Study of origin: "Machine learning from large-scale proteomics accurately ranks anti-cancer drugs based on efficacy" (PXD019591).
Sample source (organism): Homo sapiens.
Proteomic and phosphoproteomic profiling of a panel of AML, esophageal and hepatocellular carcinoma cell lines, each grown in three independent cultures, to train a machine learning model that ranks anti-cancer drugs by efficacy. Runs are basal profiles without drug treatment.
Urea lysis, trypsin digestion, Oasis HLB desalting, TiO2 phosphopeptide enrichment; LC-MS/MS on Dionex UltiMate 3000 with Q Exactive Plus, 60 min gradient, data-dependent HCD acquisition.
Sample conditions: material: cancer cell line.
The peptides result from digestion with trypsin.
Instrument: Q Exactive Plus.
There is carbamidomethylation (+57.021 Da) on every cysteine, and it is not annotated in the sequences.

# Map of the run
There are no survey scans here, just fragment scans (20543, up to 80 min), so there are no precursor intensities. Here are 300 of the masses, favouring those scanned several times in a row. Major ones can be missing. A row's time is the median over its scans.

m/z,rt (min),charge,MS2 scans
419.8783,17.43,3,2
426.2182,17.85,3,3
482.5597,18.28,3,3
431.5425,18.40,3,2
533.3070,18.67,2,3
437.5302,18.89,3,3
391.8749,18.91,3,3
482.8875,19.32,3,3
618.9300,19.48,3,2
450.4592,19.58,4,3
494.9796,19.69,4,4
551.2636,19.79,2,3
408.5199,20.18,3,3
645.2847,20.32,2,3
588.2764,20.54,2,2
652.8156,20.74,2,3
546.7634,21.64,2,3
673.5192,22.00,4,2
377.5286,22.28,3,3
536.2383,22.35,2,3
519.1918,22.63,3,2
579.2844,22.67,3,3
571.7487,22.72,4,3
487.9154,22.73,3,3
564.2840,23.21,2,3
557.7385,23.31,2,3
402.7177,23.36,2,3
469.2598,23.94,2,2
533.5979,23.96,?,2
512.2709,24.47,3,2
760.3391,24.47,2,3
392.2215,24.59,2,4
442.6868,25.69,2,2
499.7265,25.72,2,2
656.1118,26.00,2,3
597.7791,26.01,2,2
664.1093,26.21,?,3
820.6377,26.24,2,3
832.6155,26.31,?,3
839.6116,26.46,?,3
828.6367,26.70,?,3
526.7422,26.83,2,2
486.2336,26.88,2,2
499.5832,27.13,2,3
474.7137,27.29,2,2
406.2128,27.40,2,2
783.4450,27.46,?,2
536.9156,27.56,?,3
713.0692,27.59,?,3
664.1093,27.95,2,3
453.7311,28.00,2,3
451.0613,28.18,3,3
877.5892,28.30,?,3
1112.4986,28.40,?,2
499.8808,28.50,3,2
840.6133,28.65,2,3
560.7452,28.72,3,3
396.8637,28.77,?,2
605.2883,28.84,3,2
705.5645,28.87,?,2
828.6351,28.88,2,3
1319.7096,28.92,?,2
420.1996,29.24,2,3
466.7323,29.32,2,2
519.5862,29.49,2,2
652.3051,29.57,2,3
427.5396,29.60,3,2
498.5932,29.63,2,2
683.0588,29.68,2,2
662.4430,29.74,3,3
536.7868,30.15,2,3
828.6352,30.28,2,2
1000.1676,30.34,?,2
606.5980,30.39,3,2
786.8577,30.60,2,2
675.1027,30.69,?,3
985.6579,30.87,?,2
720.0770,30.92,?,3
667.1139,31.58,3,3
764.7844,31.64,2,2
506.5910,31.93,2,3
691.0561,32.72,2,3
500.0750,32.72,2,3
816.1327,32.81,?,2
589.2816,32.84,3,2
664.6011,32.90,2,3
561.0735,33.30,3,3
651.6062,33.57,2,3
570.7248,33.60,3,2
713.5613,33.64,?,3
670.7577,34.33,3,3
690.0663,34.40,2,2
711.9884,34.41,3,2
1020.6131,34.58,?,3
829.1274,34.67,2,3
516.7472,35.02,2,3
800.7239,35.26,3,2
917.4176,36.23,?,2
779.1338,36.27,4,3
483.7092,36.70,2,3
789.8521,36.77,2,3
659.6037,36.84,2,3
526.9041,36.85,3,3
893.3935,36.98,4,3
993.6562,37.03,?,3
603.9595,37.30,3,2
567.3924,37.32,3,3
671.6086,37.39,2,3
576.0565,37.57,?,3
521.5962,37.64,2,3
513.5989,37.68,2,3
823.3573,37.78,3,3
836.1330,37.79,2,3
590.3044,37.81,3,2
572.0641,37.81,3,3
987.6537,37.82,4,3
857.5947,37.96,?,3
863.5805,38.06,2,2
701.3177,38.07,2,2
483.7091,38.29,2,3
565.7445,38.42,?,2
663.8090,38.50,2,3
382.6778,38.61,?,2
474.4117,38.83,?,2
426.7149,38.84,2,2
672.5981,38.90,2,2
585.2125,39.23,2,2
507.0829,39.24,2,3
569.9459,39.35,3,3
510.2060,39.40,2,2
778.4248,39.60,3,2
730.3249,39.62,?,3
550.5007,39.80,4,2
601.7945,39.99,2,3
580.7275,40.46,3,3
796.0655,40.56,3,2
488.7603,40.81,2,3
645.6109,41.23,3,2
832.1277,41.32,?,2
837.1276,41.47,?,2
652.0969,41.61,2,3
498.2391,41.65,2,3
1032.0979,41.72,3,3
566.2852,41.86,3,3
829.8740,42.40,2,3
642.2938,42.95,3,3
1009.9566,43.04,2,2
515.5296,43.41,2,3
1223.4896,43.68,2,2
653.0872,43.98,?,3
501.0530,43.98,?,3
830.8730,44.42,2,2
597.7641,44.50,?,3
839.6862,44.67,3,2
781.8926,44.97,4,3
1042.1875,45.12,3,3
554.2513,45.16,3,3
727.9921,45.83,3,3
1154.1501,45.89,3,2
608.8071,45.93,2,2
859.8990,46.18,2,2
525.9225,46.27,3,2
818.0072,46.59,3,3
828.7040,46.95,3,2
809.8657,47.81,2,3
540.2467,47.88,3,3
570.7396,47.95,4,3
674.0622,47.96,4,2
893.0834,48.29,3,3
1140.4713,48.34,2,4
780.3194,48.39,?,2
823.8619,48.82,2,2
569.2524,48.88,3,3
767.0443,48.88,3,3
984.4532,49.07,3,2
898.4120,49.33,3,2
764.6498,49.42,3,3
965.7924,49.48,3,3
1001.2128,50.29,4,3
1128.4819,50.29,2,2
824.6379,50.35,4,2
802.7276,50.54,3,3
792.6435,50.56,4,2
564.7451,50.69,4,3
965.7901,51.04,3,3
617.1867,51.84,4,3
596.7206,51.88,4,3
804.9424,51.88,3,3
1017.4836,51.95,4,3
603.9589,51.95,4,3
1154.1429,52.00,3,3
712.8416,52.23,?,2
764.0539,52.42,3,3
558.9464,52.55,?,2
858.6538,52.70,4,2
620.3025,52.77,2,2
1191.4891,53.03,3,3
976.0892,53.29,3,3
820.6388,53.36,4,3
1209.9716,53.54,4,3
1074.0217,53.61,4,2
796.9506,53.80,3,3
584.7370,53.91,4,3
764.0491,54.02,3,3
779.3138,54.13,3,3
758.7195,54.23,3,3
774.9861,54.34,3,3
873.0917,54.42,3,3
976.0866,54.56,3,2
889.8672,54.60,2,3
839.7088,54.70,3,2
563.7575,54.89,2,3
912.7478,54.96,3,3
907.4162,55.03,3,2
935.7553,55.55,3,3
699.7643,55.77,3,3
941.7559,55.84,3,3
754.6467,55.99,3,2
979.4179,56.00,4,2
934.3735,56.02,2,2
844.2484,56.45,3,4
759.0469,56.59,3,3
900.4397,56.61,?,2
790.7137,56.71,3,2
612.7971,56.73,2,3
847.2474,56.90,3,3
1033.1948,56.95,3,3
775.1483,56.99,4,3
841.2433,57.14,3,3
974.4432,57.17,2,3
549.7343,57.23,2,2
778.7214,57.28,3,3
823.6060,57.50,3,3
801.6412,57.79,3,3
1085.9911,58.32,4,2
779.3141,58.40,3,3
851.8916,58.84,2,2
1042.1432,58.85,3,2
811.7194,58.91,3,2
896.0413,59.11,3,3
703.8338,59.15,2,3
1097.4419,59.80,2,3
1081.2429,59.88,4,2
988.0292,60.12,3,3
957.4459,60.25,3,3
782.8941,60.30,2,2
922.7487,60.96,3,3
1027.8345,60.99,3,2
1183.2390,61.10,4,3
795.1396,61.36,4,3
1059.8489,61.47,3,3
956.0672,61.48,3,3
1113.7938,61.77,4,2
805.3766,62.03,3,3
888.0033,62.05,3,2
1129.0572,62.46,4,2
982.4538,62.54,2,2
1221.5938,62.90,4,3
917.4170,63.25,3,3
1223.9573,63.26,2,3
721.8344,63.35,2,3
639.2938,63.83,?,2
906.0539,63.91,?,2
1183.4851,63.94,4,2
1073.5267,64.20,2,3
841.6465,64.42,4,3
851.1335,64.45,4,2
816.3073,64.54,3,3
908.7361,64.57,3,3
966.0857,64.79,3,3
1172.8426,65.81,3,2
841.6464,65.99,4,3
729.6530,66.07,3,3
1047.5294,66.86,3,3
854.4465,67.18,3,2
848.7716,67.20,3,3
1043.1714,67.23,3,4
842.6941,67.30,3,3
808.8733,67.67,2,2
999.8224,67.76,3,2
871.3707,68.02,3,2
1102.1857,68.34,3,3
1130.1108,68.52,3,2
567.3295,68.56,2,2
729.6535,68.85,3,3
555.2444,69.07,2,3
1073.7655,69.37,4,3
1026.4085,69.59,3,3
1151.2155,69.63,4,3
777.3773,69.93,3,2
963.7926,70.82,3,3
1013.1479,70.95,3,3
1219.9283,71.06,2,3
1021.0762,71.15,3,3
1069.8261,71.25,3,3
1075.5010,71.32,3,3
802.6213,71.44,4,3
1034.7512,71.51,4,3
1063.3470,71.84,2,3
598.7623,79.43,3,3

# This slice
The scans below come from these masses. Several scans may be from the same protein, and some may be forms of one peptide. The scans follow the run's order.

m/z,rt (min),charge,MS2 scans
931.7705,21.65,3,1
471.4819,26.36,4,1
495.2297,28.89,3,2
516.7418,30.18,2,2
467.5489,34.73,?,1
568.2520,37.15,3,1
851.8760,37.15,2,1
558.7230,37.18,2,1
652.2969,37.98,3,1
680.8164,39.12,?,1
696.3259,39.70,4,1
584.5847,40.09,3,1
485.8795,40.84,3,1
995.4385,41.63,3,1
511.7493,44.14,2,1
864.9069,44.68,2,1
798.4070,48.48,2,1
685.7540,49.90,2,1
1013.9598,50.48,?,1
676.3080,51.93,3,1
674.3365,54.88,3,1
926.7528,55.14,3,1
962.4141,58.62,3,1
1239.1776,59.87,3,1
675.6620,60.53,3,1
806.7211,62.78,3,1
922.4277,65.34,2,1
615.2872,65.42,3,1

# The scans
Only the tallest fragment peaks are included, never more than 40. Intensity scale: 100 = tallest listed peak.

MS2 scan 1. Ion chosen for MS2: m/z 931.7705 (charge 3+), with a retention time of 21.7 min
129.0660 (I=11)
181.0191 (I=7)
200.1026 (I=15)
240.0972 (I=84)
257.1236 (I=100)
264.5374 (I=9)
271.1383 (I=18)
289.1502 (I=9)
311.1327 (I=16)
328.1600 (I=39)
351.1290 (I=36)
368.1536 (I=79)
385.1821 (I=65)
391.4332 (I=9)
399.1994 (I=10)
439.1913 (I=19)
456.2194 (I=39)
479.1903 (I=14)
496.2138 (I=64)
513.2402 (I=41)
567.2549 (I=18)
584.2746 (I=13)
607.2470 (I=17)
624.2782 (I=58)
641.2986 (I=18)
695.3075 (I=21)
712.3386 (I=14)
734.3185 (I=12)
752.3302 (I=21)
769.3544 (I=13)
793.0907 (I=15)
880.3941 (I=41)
Proposed peptide: QQQQFSSLDDKPQFPGAS[+79.9663]AEFIDK at M+2 - 0.20; alternatively IHTGEKPYSCSQCGKNFRQNSHR at M+2 - 0.05
More than one peptide fits the precursor and some of the fragments.
Source protein: 2-oxoisovalerate dehydrogenase subunit alpha, mitochondrial (BCKDHA, P12694), if the peptide is right
Assigned peaks under the best match:
mz,ion
695.31,y12^2
257.12,b2
385.18,b3
513.24,b4
240.10,b2-NH3
368.15,b3-NH3
496.21,b4-NH3
129.07,int(GA)

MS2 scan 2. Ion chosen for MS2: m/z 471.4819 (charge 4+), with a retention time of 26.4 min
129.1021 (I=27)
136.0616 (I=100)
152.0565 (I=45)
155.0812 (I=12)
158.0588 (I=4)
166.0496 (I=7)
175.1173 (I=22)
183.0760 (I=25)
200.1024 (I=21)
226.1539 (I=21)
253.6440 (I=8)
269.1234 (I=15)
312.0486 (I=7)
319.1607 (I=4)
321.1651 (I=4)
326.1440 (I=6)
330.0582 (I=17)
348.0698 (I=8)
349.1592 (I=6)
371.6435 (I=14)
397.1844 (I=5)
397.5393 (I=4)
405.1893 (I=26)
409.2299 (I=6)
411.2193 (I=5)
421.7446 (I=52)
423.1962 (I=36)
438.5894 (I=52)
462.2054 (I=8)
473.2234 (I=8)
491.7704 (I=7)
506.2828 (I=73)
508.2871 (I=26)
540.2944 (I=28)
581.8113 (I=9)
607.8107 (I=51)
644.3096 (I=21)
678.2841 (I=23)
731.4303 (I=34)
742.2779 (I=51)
Proposed peptide: PGGGPGLST[+79.9663]PGGHPKPPHR - 0.90; alternatively PGGGPGLS[+79.9663]TPGGHPKPPHR - 0.10
Localization is not certain.
Source protein: Splicing factor, proline- and glutamine-rich (SFPQ, P23246)
Assigned peaks under the best match:
mz,ion
175.12,y1
409.23,y3
506.28,y4
253.64,y4^2
731.43,y6
491.77,y9^2
540.29,y10^2
155.08,b2
269.12,b4
423.20,b6
581.81,y11-H3PO4^2
405.19,b6-H2O
349.16,int(PGGH)

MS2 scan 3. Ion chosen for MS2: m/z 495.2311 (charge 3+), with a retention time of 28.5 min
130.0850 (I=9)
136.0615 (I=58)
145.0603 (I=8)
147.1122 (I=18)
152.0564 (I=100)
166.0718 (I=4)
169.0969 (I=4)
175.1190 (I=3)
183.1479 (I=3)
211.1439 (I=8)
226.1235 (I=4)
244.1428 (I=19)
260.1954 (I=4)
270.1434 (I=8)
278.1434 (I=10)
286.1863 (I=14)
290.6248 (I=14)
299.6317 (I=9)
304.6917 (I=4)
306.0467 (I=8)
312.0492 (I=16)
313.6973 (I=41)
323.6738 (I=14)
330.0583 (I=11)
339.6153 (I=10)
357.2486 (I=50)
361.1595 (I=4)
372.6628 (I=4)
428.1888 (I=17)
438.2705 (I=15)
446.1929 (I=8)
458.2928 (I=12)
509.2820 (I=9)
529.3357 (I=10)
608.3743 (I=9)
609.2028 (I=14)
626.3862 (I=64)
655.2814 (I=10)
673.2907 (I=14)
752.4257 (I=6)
Proposed peptide: RSS[+79.9663]DTSGSPATPLK - 0.55; alternatively RS[+79.9663]SDTSGSPATPLK - 0.20; alternatively RSSDT[+79.9663]SGSPATPLK - 0.05; alternatively RSSDTS[+79.9663]GSPATPLK - 0.05
Localization is not certain.
Source protein: Amyloid beta A4 precursor protein-binding family B member 1-interacting protein (APBB1IP, Q7Z5R6)
Assigned peaks under the best match:
mz,ion
147.11,y1
260.20,y2
357.25,y3
458.29,y4
529.34,y5
626.39,y6
313.70,y6^2
244.14,b2
130.09,y1-NH3
608.37,y6-H2O
304.69,y6-H2O^2
752.43,y8-H2O
655.28,y13-H2O^2
428.19,b4-H3PO4
609.20,b5-H2O
673.29,b7-H3PO4
145.06,int(SG)
169.10,int(PA)
183.15,int(PL-CO)
211.14,int(PL)
270.14,int(PAT)

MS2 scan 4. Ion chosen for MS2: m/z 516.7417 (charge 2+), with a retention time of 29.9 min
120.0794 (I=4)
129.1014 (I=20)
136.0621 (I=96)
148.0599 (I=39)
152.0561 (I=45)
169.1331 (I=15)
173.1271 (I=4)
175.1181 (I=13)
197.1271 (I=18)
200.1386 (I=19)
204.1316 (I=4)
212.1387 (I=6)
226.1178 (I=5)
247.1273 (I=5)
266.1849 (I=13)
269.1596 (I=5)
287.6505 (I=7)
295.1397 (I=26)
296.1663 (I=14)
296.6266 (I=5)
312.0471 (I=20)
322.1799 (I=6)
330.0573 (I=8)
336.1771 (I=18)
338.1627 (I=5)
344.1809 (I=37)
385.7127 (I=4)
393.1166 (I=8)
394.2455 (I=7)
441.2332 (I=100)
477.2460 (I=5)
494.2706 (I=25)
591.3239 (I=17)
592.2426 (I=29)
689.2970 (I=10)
Proposed peptide: AKS[+79.9663]PQPPVE - 0.99
Source protein: Heterogeneous nuclear ribonucleoprotein U (HNRNPU, Q00839)
Assigned peaks:
mz,ion
148.06,y1
247.13,y2
344.18,y3
441.23,y4
200.14,b2
592.24,b5
296.63,b5^2
689.30,b6
269.16,b3-H3PO4
494.27,b5-H3PO4
591.32,b6-H3PO4
296.17,b6-H3PO4^2
169.13,int(PV-CO)
197.13,int(PV)
226.12,int(PQ)
393.12,int(S[+79.9663]PQ)

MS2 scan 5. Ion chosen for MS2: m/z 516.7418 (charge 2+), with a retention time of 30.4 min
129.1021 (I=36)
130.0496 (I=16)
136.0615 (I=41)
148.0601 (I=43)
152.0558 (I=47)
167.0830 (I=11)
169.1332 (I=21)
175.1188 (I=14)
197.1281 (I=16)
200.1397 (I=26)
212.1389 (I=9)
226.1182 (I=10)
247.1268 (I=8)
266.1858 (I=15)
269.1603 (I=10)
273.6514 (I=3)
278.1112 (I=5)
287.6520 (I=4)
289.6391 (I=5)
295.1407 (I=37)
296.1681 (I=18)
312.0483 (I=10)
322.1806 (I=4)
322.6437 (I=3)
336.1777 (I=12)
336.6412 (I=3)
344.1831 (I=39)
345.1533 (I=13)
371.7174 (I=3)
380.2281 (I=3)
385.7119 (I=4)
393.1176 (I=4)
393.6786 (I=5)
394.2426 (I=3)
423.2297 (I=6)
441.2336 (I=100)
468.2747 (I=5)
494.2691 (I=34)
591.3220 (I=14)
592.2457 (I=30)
Same precursor as scan 4. Recurring here: that scan's b2, b5, y1, y2, y3 and y4.
Proposed peptide: AKS[+79.9663]PQPPVE - 0.99
Source protein: Heterogeneous nuclear ribonucleoprotein U (HNRNPU, Q00839)
Assigned peaks:
mz,ion
148.06,y1
247.13,y2
344.18,y3
441.23,y4
200.14,b2
592.25,b5
345.15,b6^2
393.68,b7^2
130.05,y1-H2O
423.23,y4-H2O
269.16,b3-H3PO4
494.27,b5-H3PO4
591.32,b6-H3PO4
296.17,b6-H3PO4^2
336.64,b6-NH3^2
169.13,int(PV-CO)
197.13,int(PV)
226.12,int(PQ)
393.12,int(S[+79.9663]PQ)

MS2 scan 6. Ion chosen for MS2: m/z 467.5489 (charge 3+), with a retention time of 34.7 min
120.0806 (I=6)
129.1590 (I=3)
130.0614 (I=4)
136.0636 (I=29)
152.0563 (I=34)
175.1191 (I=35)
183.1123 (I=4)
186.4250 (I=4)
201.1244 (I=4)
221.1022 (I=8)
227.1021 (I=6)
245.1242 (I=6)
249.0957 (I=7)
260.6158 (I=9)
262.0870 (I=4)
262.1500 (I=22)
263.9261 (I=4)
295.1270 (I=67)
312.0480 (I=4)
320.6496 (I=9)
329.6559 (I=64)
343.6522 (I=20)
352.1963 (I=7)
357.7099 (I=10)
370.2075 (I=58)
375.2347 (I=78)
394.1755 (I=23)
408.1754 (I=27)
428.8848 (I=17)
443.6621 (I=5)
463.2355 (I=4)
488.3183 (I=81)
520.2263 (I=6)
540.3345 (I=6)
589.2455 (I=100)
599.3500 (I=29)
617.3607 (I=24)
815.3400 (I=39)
Proposed peptide: [-17.0265]-QHRDS[+79.9663]PEILSR - 0.99
Source protein: Alsin (ALS2, Q96Q42)
Assigned peaks:
mz,ion
175.12,y1
262.15,y2
375.23,y3
488.32,y4
617.36,y5
357.71,y6^2
249.10,b2
520.23,b4
260.62,b4^2
245.12,y2-NH3
599.35,y5-H2O
589.25,b5-H3PO4
295.13,b5-H3PO4^2
343.65,b6-H3PO4^2
815.34,b7-H3PO4
408.18,b7-H3PO4^2
221.10,a2
183.11,int(LS-H2O)
201.12,int(LS)
227.10,int(PE)

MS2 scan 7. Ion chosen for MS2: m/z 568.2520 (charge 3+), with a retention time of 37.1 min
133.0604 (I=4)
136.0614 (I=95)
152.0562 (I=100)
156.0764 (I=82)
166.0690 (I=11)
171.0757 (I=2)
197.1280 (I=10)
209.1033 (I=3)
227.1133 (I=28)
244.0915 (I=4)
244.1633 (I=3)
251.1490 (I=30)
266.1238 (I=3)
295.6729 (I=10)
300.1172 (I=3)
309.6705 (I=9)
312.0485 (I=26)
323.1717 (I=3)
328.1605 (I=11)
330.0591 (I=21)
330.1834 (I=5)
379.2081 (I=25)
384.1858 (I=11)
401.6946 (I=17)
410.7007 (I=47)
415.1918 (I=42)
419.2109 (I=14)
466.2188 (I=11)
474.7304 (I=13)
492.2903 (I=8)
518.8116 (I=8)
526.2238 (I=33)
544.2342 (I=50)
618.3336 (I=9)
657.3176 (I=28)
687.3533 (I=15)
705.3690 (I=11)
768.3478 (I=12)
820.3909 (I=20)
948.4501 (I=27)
Proposed peptide: LHQLS[+79.9663]GSDQLESTAH - 0.95
Source protein: C-Jun-amino-terminal kinase-interacting protein 4 (SPAG9, O60271)
Assigned peaks:
mz,ion
156.08,y1
227.11,y2
328.16,y3
415.19,y4
544.23,y5
657.32,y6
251.15,b2
379.21,b3
492.29,b4
209.10,y2-H2O
526.22,y5-H2O
768.35,y7-NH3
384.19,y7-H2O^2
618.33,b6-H3PO4
309.67,b6-H3PO4^2
705.37,b7-H3PO4
820.39,b8-H3PO4
410.70,b8-H3PO4^2
948.45,b9-H3PO4
474.73,b9-H3PO4^2
244.09,int(DQ)
266.12,int(HQ)

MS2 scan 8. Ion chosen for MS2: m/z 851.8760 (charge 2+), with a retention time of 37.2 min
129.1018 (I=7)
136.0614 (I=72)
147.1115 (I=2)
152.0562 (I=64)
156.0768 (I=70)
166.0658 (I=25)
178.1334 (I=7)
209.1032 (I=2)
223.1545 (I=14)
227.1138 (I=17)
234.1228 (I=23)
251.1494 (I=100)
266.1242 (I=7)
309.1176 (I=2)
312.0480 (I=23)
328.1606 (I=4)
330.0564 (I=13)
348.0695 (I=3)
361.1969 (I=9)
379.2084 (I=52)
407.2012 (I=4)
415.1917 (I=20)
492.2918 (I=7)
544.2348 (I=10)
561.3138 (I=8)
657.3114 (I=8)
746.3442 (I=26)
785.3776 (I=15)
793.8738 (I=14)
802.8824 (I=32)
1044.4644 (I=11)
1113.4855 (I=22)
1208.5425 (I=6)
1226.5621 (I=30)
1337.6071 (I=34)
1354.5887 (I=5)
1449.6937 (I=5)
The same neutral mass as scan 7, in a different charge state and at about the same time. Recurring here: that scan's b2, b3, b4, y1, y2, y3, y4 and y5.
Proposed peptide: LHQLS[+79.9663]GSDQLESTAH - 0.90; alternatively LHQLSGS[+79.9663]DQLESTAH - 0.10
Localization is not certain.
Source protein: C-Jun-amino-terminal kinase-interacting protein 4 (SPAG9, O60271)
Assigned peaks under the best match:
mz,ion
156.08,y1
227.11,y2
328.16,y3
415.19,y4
544.23,y5
785.38,y7
1044.46,y10
251.15,b2
379.21,b3
492.29,b4
209.10,y2-H2O
1113.49,y11-H3PO4
1226.56,y12-H3PO4
746.34,y14-H3PO4^2
361.20,b3-H2O
561.31,b5-H3PO4
1449.69,b14-H3PO4
223.15,a2
802.88,parent-H3PO4^2
266.12,int(HQ)

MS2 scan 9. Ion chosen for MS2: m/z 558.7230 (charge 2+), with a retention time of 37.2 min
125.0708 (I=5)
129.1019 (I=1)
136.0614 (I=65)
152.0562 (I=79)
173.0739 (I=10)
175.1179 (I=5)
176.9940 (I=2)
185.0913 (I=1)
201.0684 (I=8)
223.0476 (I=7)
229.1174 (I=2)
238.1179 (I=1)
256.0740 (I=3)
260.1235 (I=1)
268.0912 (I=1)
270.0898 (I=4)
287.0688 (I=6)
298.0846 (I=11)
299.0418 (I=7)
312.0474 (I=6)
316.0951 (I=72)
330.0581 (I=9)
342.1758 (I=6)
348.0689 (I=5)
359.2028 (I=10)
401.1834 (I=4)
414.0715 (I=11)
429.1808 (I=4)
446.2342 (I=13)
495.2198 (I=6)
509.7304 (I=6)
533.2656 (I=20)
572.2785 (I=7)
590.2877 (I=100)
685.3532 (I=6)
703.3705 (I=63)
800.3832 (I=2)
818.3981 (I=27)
Proposed peptide: S[+79.9663]MDLGSSPSR - 0.99
Source protein: Isoform 5 of Partitioning defective 3 homolog (PARD3, Q8TEW0-5)
Assigned peaks:
mz,ion
175.12,y1
359.20,y3
446.23,y4
533.27,y5
590.29,y6
703.37,y7
818.40,y8
299.04,b2
414.07,b3
342.18,y3-NH3
572.28,y6-H2O
800.38,y8-H2O
201.07,b2-H3PO4
316.10,b3-H3PO4
429.18,b4-H3PO4
509.73,parent-H3PO4^2
185.09,int(SP)
229.12,int(DL)

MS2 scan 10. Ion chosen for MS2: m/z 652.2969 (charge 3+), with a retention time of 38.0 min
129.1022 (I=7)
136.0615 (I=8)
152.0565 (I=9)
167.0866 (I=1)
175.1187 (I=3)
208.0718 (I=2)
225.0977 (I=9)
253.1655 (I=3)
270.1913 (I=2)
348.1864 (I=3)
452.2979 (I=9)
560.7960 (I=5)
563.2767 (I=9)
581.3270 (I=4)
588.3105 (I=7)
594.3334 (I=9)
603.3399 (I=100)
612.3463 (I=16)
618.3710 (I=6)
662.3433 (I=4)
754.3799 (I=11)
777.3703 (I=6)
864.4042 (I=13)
Proposed peptide: SHTS[+79.9663]LKDELSDVSQGGSK - 0.50; alternatively SHT[+79.9663]SLKDELSDVSQGGSK - 0.35
Localization is not certain.
Source protein: a variant or close relative of C-Jun-amino-terminal kinase-interacting protein 4 (SPAG9, O60271)
Assigned peaks under the best match:
mz,ion
348.19,y4
563.28,y6
662.34,y7
777.37,y8
864.40,y9
225.10,b2
129.10,y1-H2O

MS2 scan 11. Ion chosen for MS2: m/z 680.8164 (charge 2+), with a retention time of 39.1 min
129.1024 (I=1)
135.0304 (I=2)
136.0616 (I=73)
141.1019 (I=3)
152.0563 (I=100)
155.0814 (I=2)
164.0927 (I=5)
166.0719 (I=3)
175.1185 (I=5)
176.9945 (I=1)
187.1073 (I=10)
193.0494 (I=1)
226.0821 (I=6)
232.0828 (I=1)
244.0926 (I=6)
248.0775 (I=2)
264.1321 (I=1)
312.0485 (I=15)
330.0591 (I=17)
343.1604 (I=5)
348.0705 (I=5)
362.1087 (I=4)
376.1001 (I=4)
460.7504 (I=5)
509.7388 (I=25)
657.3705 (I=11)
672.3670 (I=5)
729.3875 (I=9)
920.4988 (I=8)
Proposed peptide: QDVPPS[+79.9663]PSQVAR - 0.75
Source protein: Partitioning defective 3 homolog (PARD3, Q8TEW0), if the peptide is right
Assigned peaks:
mz,ion
175.12,y1
657.37,y6
509.74,y9^2
244.09,b2
343.16,b3
920.50,y9-H3PO4
460.75,y9-H3PO4^2
226.08,b2-H2O
362.11,int(PPS[+79.9663])

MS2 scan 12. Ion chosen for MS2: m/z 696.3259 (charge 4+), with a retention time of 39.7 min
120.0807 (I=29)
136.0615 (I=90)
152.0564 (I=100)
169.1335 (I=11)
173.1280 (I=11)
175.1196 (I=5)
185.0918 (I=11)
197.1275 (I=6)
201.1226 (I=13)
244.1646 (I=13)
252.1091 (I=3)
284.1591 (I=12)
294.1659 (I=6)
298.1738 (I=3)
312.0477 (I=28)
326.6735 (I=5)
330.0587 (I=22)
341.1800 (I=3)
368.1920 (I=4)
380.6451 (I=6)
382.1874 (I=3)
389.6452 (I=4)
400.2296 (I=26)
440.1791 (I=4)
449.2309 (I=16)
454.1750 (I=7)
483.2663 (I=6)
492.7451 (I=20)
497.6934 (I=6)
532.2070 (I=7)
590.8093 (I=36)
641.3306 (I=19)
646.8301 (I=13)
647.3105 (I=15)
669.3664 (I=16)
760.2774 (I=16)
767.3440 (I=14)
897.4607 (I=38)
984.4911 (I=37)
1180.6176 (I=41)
Proposed peptide: RHS[+79.9663]SETFSSTTTVTPVSPSFAHNPK - 0.45; alternatively RHSS[+79.9663]ETFSSTTTVTPVSPSFAHNPK - 0.35
Localization is not certain.
Source protein: Insulin receptor substrate 2 (IRS2, Q9Y4H2), if the peptide is right
Assigned peaks under the best match:
mz,ion
244.16,y2
897.46,y8
449.23,y8^2
984.49,y9
492.75,y9^2
1180.62,y11
590.81,y11^2
641.33,y12^2
294.17,b2
389.65,b6^2
341.18,y3-NH3
760.28,b6-H2O
380.65,b6-H2O^2
454.18,b7-H2O^2
497.69,b8-H2O^2
169.13,int(PV-CO)
173.13,int(TV-CO)
185.09,int(SP)
197.13,int(PV)
201.12,int(TV)
252.11,int(HN)
284.16,int(PVS)
298.17,int(VTP)
120.08,immonium F

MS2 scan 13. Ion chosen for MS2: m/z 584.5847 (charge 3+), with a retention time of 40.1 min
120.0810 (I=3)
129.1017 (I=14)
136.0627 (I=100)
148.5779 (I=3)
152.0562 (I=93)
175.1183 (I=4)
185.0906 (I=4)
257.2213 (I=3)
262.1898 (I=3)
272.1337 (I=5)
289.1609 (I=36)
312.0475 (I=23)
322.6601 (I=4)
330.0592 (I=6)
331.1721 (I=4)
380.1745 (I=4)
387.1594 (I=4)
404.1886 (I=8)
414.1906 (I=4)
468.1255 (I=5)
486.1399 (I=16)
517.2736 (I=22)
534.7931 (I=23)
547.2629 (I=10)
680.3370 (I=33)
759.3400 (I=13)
Proposed peptide: SSRFS[+79.9663]PDSQYIDNR - 0.95
Source protein: Partitioning defective 3 homolog (PARD3, Q8TEW0)
Assigned peaks:
mz,ion
175.12,y1
289.16,y2
404.19,y3
517.27,y4
680.34,y5
331.17,b3
272.13,y2-NH3
387.16,y3-NH3
547.26,b5-H3PO4
322.66,b6-H3PO4^2
759.34,b7-H3PO4
380.17,b7-H3PO4^2
120.08,immonium F

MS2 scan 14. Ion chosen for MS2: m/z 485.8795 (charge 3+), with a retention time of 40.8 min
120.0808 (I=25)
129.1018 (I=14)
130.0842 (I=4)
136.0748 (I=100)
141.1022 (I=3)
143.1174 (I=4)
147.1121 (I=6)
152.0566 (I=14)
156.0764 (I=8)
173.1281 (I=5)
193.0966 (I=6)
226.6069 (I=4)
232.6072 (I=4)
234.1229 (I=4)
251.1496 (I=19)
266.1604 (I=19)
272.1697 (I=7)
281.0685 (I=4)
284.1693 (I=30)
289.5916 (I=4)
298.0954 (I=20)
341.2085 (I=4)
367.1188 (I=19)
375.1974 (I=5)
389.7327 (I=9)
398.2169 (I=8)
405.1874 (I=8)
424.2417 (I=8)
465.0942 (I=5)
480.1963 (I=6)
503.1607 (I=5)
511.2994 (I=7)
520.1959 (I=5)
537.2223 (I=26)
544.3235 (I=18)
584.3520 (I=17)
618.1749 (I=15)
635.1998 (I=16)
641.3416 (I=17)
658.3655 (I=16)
Proposed peptide: CHS[+79.9663]LGYNFIHK - 0.99
Source protein: Ras-specific guanine nucleotide-releasing factor RalGPS2 (RALGPS2, Q86X27)
Assigned peaks:
mz,ion
147.11,y1
284.17,y2
544.32,y4
658.37,y5
298.10,b2
465.09,b3
289.59,b4^2
635.20,b5
129.10,y1-H2O
130.08,y1-NH3
266.16,y2-H2O
641.34,y5-NH3
367.12,b3-H3PO4
537.22,b5-H3PO4
480.20,parent-NH3^3
251.15,int(IH)
398.22,int(FIH)
120.08,immonium F
136.07,immonium Y

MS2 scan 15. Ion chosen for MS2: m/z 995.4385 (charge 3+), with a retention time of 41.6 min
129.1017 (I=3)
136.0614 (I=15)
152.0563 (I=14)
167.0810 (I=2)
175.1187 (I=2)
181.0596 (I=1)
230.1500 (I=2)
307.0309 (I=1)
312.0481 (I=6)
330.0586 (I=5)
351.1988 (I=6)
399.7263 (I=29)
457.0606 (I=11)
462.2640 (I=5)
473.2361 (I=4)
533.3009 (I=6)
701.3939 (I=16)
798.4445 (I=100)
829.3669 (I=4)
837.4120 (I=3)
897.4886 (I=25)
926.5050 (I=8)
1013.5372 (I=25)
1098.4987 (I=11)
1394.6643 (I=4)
Proposed peptide: TKDQPDGSSLS[+79.9663]PAQS[+79.9663]PSQSQPPAASSLR - 0.55; alternatively TKDQPDGSS[+79.9663]LSPAQS[+79.9663]PSQSQPPAASSLR - 0.15; alternatively TKDQPDGSSLS[+79.9663]PAQSPS[+79.9663]QSQPPAASSLR - 0.10
Localization is not certain.
Source protein: Myosin phosphatase Rho-interacting protein (MPRIP, Q6WCQ1), if the peptide is right
Assigned peaks under the best match:
mz,ion
175.12,y1
462.26,y4
533.30,y5
701.39,y7
351.20,y7^2
798.44,y8
399.73,y8^2
926.51,y9
1013.54,y10
230.15,b2
473.24,b4
829.37,b8
1098.50,b11-H3PO4
1394.66,b14-H3PO4

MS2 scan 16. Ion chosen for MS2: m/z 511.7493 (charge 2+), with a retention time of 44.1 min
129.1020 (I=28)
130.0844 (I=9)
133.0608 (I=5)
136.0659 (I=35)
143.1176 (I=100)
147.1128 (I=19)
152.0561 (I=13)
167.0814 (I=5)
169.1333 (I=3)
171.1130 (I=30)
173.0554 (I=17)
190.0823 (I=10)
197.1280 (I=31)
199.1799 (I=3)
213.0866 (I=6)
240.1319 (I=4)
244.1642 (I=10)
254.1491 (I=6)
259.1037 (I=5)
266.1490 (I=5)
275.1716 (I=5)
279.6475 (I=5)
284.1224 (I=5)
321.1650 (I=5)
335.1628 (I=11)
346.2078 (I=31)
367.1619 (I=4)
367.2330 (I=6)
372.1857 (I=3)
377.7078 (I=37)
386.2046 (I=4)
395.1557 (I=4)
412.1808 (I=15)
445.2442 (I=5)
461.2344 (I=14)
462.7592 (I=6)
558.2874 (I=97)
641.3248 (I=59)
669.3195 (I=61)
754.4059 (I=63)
Proposed peptide: GLLT[+79.9663]PDAQK - 0.99
Source protein: C-Jun-amino-terminal kinase-interacting protein 4 (SPAG9, O60271)
Assigned peaks:
mz,ion
147.11,y1
275.17,y2
346.21,y3
461.23,y4
558.29,y5
279.65,y5^2
171.11,b2
129.10,y1-H2O
130.08,y1-NH3
641.32,y6-H3PO4
321.17,y6-H3PO4^2
754.41,y7-H3PO4
377.71,y7-H3PO4^2
367.23,b4-H3PO4
143.12,a2
462.76,parent-H3PO4^2
213.09,int(PD)
284.12,int(PDA)
412.18,int(PDAQ)

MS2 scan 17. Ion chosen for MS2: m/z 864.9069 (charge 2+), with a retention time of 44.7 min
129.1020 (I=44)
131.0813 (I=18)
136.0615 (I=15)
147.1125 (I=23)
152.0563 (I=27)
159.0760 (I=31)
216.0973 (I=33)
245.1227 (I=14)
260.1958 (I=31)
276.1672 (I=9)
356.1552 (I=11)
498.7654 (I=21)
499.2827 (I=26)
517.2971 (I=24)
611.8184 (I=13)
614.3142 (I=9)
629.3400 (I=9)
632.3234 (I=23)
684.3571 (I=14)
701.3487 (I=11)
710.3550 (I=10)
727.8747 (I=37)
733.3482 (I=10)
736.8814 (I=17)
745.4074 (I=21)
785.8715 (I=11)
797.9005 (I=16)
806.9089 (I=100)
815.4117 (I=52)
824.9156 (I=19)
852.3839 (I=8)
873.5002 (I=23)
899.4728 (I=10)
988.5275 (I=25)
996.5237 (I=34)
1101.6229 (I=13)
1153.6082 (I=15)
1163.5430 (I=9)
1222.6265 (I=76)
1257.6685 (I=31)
Proposed peptide: SASQSS[+79.9663]LDKLDQELK - 0.60; alternatively SASQS[+79.9663]SLDKLDQELK - 0.35
Localization is not certain.
Source protein: C-Jun-amino-terminal kinase-interacting protein 4 (SPAG9, O60271)
Assigned peaks under the best match:
mz,ion
147.11,y1
260.20,y2
517.30,y4
632.32,y5
745.41,y6
873.50,y7
988.53,y8
785.87,y13^2
159.08,b2
129.10,y1-H2O
499.28,y4-H2O
614.31,y5-H2O
1257.67,y11-H3PO4
629.34,y11-H3PO4^2
733.35,y12-H2O^2
736.88,y13-H3PO4^2
356.16,b4-H2O
131.08,a2

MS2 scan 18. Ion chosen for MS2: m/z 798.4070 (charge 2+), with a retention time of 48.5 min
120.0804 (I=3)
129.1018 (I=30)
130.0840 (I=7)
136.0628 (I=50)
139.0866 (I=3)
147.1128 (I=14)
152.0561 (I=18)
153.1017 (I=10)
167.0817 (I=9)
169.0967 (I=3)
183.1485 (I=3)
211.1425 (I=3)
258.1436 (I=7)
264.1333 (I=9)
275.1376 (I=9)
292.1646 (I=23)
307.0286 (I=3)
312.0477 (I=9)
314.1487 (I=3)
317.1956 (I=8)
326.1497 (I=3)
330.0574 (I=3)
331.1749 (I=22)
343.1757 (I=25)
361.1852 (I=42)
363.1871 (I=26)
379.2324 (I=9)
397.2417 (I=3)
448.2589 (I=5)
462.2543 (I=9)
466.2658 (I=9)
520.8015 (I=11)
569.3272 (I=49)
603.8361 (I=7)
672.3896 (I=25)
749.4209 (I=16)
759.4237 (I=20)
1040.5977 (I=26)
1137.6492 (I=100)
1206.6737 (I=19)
Proposed peptide: KYS[+79.9663]PPAISPLVSEK - 0.99
Source protein: Ubiquitin carboxyl-terminal hydrolase 10 (USP10, Q14694)
Assigned peaks:
mz,ion
147.11,y1
363.19,y3
462.25,y4
672.39,y6
759.42,y7
1040.60,y10
520.80,y10^2
1137.65,y11
569.33,y11^2
292.16,b2
129.10,y1-H2O
130.08,y1-NH3
258.14,y2-H2O
1206.67,y12-H3PO4
603.84,y12-H3PO4^2
275.14,b2-NH3
361.19,b3-H3PO4
749.42,parent-H3PO4^2
169.10,int(PA)
183.15,int(PL-CO)
211.14,int(PL)
379.23,int(PPAI)
397.24,int(SPLV)
466.27,int(PPAIS)

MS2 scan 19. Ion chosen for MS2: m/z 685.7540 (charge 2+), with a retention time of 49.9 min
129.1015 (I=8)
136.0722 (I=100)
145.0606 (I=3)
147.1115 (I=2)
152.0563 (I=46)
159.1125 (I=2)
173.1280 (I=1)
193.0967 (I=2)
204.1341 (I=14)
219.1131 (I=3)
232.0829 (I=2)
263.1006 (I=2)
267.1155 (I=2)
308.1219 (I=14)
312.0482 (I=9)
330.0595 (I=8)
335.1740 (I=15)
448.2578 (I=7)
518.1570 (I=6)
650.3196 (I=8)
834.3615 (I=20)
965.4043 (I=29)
Proposed peptide: SGYMS[+79.9663]DSDLMGK - 0.95
Source protein: Neuron navigator 1 (NAV1, Q8NEY1)
Assigned peaks:
mz,ion
147.11,y1
204.13,y2
335.17,y3
448.26,y4
650.32,y6
145.06,b2
308.12,b3
129.10,y1-H2O
834.36,y8-H3PO4
965.40,y9-H3PO4

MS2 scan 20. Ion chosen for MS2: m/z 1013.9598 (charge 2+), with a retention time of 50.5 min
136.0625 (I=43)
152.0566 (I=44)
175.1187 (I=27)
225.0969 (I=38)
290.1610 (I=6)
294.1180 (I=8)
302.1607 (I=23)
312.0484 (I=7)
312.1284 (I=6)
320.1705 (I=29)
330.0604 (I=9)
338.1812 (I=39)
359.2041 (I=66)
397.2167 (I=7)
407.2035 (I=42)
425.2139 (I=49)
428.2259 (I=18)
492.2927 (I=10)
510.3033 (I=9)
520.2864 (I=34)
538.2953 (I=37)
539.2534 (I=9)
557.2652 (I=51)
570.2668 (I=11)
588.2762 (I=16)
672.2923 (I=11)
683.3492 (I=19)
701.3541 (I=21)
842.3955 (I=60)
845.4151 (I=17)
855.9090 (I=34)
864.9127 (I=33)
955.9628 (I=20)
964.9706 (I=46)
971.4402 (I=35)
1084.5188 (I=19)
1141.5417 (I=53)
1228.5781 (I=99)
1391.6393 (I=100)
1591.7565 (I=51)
Proposed peptide: ISHSLYSGIEGLDES[+79.9663]PSR - 0.98
Source protein: Partitioning defective 3 homolog (PARD3, Q8TEW0)
Assigned peaks:
mz,ion
175.12,y1
359.20,y3
338.18,b3
425.21,b4
538.30,b5
701.35,b6
845.42,b8
428.23,y4-H3PO4
557.27,y5-H3PO4
672.29,y6-H3PO4
842.40,y8-H3PO4
971.44,y9-H3PO4
1084.52,y10-H3PO4
1141.54,y11-H3PO4
1228.58,y12-H3PO4
1391.64,y13-H3PO4
1591.76,y15-H3PO4
864.91,y16-H3PO4^2
320.17,b3-H2O
407.20,b4-H2O
520.29,b5-H2O
683.35,b6-H2O
397.22,a4
510.30,a5
964.97,parent-H3PO4^2
225.10,int(SH)
294.12,int(SHS-H2O)
312.13,int(SHS)

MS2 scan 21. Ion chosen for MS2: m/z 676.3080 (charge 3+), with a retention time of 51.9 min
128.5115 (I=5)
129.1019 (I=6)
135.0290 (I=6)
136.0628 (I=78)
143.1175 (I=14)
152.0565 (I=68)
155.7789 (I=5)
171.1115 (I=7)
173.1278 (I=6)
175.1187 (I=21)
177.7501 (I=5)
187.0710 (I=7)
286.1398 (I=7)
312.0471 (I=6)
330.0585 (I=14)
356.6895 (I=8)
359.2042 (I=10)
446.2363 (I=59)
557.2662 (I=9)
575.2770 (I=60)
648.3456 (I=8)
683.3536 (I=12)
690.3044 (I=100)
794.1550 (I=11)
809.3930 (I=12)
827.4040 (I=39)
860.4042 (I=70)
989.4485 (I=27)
Proposed peptide: ISHS[+79.9663]LYSGIEGLDESPSR - 0.45; alternatively IS[+79.9663]HSLYSGIEGLDESPSR - 0.40; alternatively ISHSLYS[+79.9663]GIEGLDESPSR - 0.15
Localization is not certain.
Source protein: Partitioning defective 3 homolog (PARD3, Q8TEW0)
Assigned peaks under the best match:
mz,ion
175.12,y1
359.20,y3
446.24,y4
575.28,y5
690.30,y6
860.40,y8
989.45,y9
557.27,y5-H2O
683.35,b6-H3PO4
827.40,b8-H3PO4
173.13,a2
143.12,int(GI-CO)
171.11,int(GI)
187.07,int(EG)
286.14,int(GLD)

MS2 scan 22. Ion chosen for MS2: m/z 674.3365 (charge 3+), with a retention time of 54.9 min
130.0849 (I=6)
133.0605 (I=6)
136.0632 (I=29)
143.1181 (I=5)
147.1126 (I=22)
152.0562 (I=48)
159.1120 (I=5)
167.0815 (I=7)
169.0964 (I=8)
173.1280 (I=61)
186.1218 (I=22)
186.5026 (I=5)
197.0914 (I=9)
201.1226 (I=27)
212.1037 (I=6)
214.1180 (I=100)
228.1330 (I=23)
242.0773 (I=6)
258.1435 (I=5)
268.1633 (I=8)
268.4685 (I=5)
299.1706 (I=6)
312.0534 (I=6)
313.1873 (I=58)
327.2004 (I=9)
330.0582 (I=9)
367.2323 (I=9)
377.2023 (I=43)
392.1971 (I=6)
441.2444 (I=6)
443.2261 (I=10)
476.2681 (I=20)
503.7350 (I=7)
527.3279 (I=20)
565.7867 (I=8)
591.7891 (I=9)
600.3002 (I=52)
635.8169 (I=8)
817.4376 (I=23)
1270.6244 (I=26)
Proposed peptide: VNVVQLAS[+79.9663]PSENNLVTEK - 0.98
Source protein: Dystonin (DST, Q03001)
Assigned peaks:
mz,ion
147.11,y1
377.20,y3
476.27,y4
817.44,y7
565.79,y10^2
214.12,b2
313.19,b3
130.08,y1-NH3
258.14,y2-H2O
600.30,y11-H3PO4^2
1270.62,y12-H3PO4
635.82,y12-H3PO4^2
197.09,b2-NH3
186.12,a2
173.13,int(VT-CO)
201.12,int(VT)
228.13,int(VQ)
327.20,int(VVQ)
441.24,int(NVVQ)

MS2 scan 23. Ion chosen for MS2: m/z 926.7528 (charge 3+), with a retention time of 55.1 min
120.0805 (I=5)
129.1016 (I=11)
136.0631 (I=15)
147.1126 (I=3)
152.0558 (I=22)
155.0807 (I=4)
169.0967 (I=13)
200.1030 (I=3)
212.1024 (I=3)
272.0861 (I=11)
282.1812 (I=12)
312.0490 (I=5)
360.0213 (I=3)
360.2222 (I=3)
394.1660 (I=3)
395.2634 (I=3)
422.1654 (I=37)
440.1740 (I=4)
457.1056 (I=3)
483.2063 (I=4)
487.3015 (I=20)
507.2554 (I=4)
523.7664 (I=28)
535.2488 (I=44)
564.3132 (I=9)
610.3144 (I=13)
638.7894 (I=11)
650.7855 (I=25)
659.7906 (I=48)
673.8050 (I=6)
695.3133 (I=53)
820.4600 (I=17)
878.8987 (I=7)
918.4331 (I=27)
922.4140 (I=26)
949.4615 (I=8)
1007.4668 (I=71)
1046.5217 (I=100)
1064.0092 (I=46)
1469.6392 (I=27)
Proposed peptide: S[+79.9663]SDPALIGLSTSVSDSNFSSEEPSRK at M+1 - 0.60; alternatively SS[+79.9663]DPALIGLSTSVSDSNFSSEEPSRK at M+1 - 0.30
Localization is not certain.
Source protein: Partitioning defective 3 homolog (PARD3, Q8TEW0)
Assigned peaks under the best match:
mz,ion
147.11,y1
487.30,y4
1469.64,y13
878.90,y16^2
922.41,y17^2
1007.47,y19^2
1064.01,y20^2
129.10,y1-H2O
272.09,b3-H3PO4
440.17,b5-H3PO4
282.18,int(PAL)
395.26,int(PALI)
120.08,immonium F

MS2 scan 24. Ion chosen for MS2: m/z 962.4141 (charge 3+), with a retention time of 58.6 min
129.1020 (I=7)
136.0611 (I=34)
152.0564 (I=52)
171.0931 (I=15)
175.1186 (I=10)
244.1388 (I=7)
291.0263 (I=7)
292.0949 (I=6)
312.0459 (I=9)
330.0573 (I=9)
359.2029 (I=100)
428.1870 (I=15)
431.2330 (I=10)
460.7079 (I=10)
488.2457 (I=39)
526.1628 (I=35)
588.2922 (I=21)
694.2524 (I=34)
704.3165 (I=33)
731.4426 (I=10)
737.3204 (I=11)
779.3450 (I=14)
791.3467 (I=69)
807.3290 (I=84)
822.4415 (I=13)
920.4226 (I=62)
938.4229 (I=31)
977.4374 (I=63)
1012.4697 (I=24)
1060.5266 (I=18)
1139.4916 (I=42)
Proposed peptide: RSS[+79.9663]DPALIGLSTSVS[+79.9663]DSNFSSEEPSR - 0.20; alternatively RSS[+79.9663]DPALIGLSTS[+79.9663]VSDSNFSSEEPSR - 0.20; alternatively RS[+79.9663]SDPALIGLSTSVS[+79.9663]DSNFSSEEPSR - 0.15; alternatively RSS[+79.9663]DPALIGLS[+79.9663]TSVSDSNFSSEEPSR - 0.15
Localization is not certain.
Source protein: Partitioning defective 3 homolog (PARD3, Q8TEW0), if the peptide is right
Assigned peaks under the best match:
mz,ion
175.12,y1
359.20,y3
488.25,y4
704.32,y6
791.35,y7
938.42,y8
1139.49,y10
244.14,b2
526.16,b4
694.25,b6
807.33,b7
920.42,b8
460.71,b8^2
977.44,b9
428.19,b4-H3PO4
822.44,b8-H3PO4
779.35,a7

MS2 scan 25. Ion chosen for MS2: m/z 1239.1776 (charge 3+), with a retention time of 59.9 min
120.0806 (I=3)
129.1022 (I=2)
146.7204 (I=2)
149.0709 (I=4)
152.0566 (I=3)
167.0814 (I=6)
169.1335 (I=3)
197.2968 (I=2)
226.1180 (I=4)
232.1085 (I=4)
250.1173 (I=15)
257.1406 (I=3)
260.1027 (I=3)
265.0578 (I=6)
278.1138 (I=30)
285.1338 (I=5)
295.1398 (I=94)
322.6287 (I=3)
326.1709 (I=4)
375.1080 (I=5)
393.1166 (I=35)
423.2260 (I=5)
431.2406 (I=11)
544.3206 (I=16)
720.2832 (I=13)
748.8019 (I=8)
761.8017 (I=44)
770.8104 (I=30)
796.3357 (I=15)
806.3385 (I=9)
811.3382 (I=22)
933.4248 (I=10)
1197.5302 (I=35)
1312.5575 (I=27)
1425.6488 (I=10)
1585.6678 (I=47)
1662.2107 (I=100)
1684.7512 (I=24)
Proposed peptide: S[+79.9663]PQPPVEEEDEHFDDTVVCLDTYNCDLHFK - 0.90
Source protein: Heterogeneous nuclear ribonucleoprotein U (HNRNPU, Q00839)
Assigned peaks:
mz,ion
431.24,y3
544.32,y4
933.42,y7
1197.53,y9
1312.56,y10
1425.65,y11
1585.67,y12
1684.75,y13
1662.21,y27^2
265.06,b2
393.12,b3
129.10,y1-H2O
167.08,b2-H3PO4
295.14,b3-H3PO4
375.11,b3-H2O
226.12,int(PQ)
250.12,int(YN-CO)
257.14,int(HF-CO)
278.11,int(YN)
285.13,int(HF)
326.17,int(PVE)
423.23,int(PPVE)
120.08,immonium F

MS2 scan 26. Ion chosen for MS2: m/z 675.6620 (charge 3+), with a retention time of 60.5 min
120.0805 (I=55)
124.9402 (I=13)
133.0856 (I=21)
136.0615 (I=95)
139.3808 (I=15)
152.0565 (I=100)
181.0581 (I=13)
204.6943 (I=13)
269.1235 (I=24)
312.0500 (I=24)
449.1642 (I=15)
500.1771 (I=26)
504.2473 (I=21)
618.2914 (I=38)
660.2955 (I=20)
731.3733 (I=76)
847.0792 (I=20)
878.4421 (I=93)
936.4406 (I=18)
Proposed peptide: ECLDVLSSSGVFLNNASGR - 0.60
Source protein: Dystonin (DST, Q03001), if the peptide is right
Assigned peaks:
mz,ion
504.25,y5
618.29,y6
731.37,y7
878.44,y8
500.18,b4-H2O
120.08,immonium F

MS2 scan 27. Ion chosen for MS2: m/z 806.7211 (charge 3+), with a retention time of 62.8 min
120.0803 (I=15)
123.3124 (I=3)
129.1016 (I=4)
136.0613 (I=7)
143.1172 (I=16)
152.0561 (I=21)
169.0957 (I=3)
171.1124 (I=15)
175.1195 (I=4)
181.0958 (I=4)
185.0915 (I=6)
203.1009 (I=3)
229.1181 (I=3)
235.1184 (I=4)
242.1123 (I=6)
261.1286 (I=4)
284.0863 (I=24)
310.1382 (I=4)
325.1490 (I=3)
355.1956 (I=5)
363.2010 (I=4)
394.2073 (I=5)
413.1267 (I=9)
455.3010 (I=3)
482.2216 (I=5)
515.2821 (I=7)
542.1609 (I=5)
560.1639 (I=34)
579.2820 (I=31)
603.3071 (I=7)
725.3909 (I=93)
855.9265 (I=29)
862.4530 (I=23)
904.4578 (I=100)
Proposed peptide: AVTTGT[+79.9663]PPDFFSAALHPGGEPLR - 0.40; alternatively AVTT[+79.9663]GTPPDFFSAALHPGGEPLR - 0.25; alternatively AVT[+79.9663]TGTPPDFFSAALHPGGEPLR - 0.20
Localization is not certain.
Source protein: Insulin receptor substrate 2 (IRS2, Q9Y4H2)
Assigned peaks under the best match:
mz,ion
175.12,y1
725.39,y7
363.20,y7^2
862.45,y8
855.93,y16^2
904.46,y17^2
171.11,b2
515.28,y10-NH3^2
355.20,b4-H2O
143.12,a2
185.09,int(TT-H2O)
203.10,int(TT)
235.12,int(HP)
310.14,int(PPD)
120.08,immonium F

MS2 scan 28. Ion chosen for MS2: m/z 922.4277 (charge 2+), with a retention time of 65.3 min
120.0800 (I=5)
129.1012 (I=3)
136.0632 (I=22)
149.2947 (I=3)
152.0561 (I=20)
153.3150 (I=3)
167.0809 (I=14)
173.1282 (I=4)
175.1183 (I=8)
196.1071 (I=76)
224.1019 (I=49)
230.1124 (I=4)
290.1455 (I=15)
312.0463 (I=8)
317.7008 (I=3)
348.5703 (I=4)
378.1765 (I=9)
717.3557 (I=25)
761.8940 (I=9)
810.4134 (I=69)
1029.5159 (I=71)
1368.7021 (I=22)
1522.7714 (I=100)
Proposed peptide: GS[+79.9663]PPGPELPIETALDDR - 0.90
Source protein: Partitioning defective 3 homolog (PARD3, Q8TEW0)
Assigned peaks:
mz,ion
175.12,y1
290.15,y2
1029.52,y9
1368.70,y12
1522.77,y14
761.89,y14^2
810.41,y15^2
224.10,b3-H3PO4
378.18,b5-H3PO4
717.36,b8-H3PO4

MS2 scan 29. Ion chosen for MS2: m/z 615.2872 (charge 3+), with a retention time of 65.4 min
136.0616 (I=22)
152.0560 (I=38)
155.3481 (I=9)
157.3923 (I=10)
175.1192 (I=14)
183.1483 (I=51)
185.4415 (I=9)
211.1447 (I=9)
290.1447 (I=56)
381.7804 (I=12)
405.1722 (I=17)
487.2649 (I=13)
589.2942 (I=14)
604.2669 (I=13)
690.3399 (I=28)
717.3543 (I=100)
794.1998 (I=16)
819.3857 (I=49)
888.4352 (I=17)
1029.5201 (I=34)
The same neutral mass as scan 28, at another charge and at about the same time. Shared peaks include scan 28's y1, y2 and y9.
Proposed peptide: GS[+79.9663]PPGPELPIETALDDR - 0.99
Source protein: Partitioning defective 3 homolog (PARD3, Q8TEW0)
Assigned peaks:
mz,ion
175.12,y1
290.14,y2
405.17,y3
589.29,y5
690.34,y6
819.39,y7
1029.52,y9
604.27,b7-H3PO4
717.35,b8-H3PO4
183.15,int(LP-CO)
211.14,int(LP)

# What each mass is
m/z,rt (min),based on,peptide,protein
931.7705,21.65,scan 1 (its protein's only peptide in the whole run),QQQQFSSLDDKPQFPGAS[+79.9663]AEFIDK at M+2 (only a guess),"BCKDHA, if the peptide is right (rests on one peptide)"
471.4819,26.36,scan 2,PGGGPGLST[+79.9663]PGGHPKPPHR (site uncertain),SFPQ
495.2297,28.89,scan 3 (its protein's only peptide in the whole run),RSS[+79.9663]DTSGSPATPLK (site uncertain),APBB1IP (rests on one peptide)
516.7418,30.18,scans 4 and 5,AKS[+79.9663]PQPPVE,HNRNPU
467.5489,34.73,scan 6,[-17.0265]-QHRDS[+79.9663]PEILSR,ALS2
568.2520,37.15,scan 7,LHQLS[+79.9663]GSDQLESTAH,SPAG9
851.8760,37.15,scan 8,LHQLS[+79.9663]GSDQLESTAH (site uncertain),SPAG9
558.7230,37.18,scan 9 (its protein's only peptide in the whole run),S[+79.9663]MDLGSSPSR,PARD3 (rests on one peptide)
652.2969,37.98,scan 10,SHTS[+79.9663]LKDELSDVSQGGSK (site uncertain),a variant or close relative of SPAG9
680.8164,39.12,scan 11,QDVPPS[+79.9663]PSQVAR (uncertain),"PARD3, if the peptide is right"
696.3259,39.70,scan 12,RHS[+79.9663]SETFSSTTTVTPVSPSFAHNPK (only a guess),"IRS2, if the peptide is right"
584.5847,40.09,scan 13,SSRFS[+79.9663]PDSQYIDNR,PARD3
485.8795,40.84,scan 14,CHS[+79.9663]LGYNFIHK,RALGPS2
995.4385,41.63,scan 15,TKDQPDGSSLS[+79.9663]PAQS[+79.9663]PSQSQPPAASSLR (uncertain),"MPRIP, if the peptide is right"
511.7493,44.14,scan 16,GLLT[+79.9663]PDAQK,SPAG9
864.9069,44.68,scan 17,SASQSS[+79.9663]LDKLDQELK (site uncertain),SPAG9
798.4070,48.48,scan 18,KYS[+79.9663]PPAISPLVSEK,USP10
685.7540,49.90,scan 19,SGYMS[+79.9663]DSDLMGK,NAV1
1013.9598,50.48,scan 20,ISHSLYSGIEGLDES[+79.9663]PSR,PARD3
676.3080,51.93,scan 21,ISHS[+79.9663]LYSGIEGLDESPSR (site uncertain),PARD3
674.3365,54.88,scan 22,VNVVQLAS[+79.9663]PSENNLVTEK,DST
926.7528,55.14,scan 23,S[+79.9663]SDPALIGLSTSVSDSNFSSEEPSRK at M+1 (site uncertain),PARD3
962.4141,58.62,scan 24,RSS[+79.9663]DPALIGLSTSVS[+79.9663]DSNFSSEEPSR (only a guess),"PARD3, if the peptide is right"
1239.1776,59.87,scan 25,S[+79.9663]PQPPVEEEDEHFDDTVVCLDTYNCDLHFK,HNRNPU
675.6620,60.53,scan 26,ECLDVLSSSGVFLNNASGR (uncertain),"DST, if the peptide is right"
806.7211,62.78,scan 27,AVTTGT[+79.9663]PPDFFSAALHPGGEPLR (site uncertain),IRS2
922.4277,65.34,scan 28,GS[+79.9663]PPGPELPIETALDDR,PARD3
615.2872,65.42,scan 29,GS[+79.9663]PPGPELPIETALDDR,PARD3

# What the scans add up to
- Scans 4, 5 and 25: 2 peptides of Heterogeneous nuclear ribonucleoprotein U (HNRNPU, Q00839). These scans cover residues 269-300 of its 825 residues.
- Scans 7, 8, 10, 16 and 17: 4 peptides of C-Jun-amino-terminal kinase-interacting protein 4 (SPAG9, O60271) or of its close relatives.
- Scans 13, 20, 21, 23, 28 and 29: 4 peptides of Partitioning defective 3 homolog (PARD3, Q8TEW0). These scans cover residues 143-168, 379-392, 694-710 and 714-731 of its 1356 residues. Scans 11 and 24 may belong here too.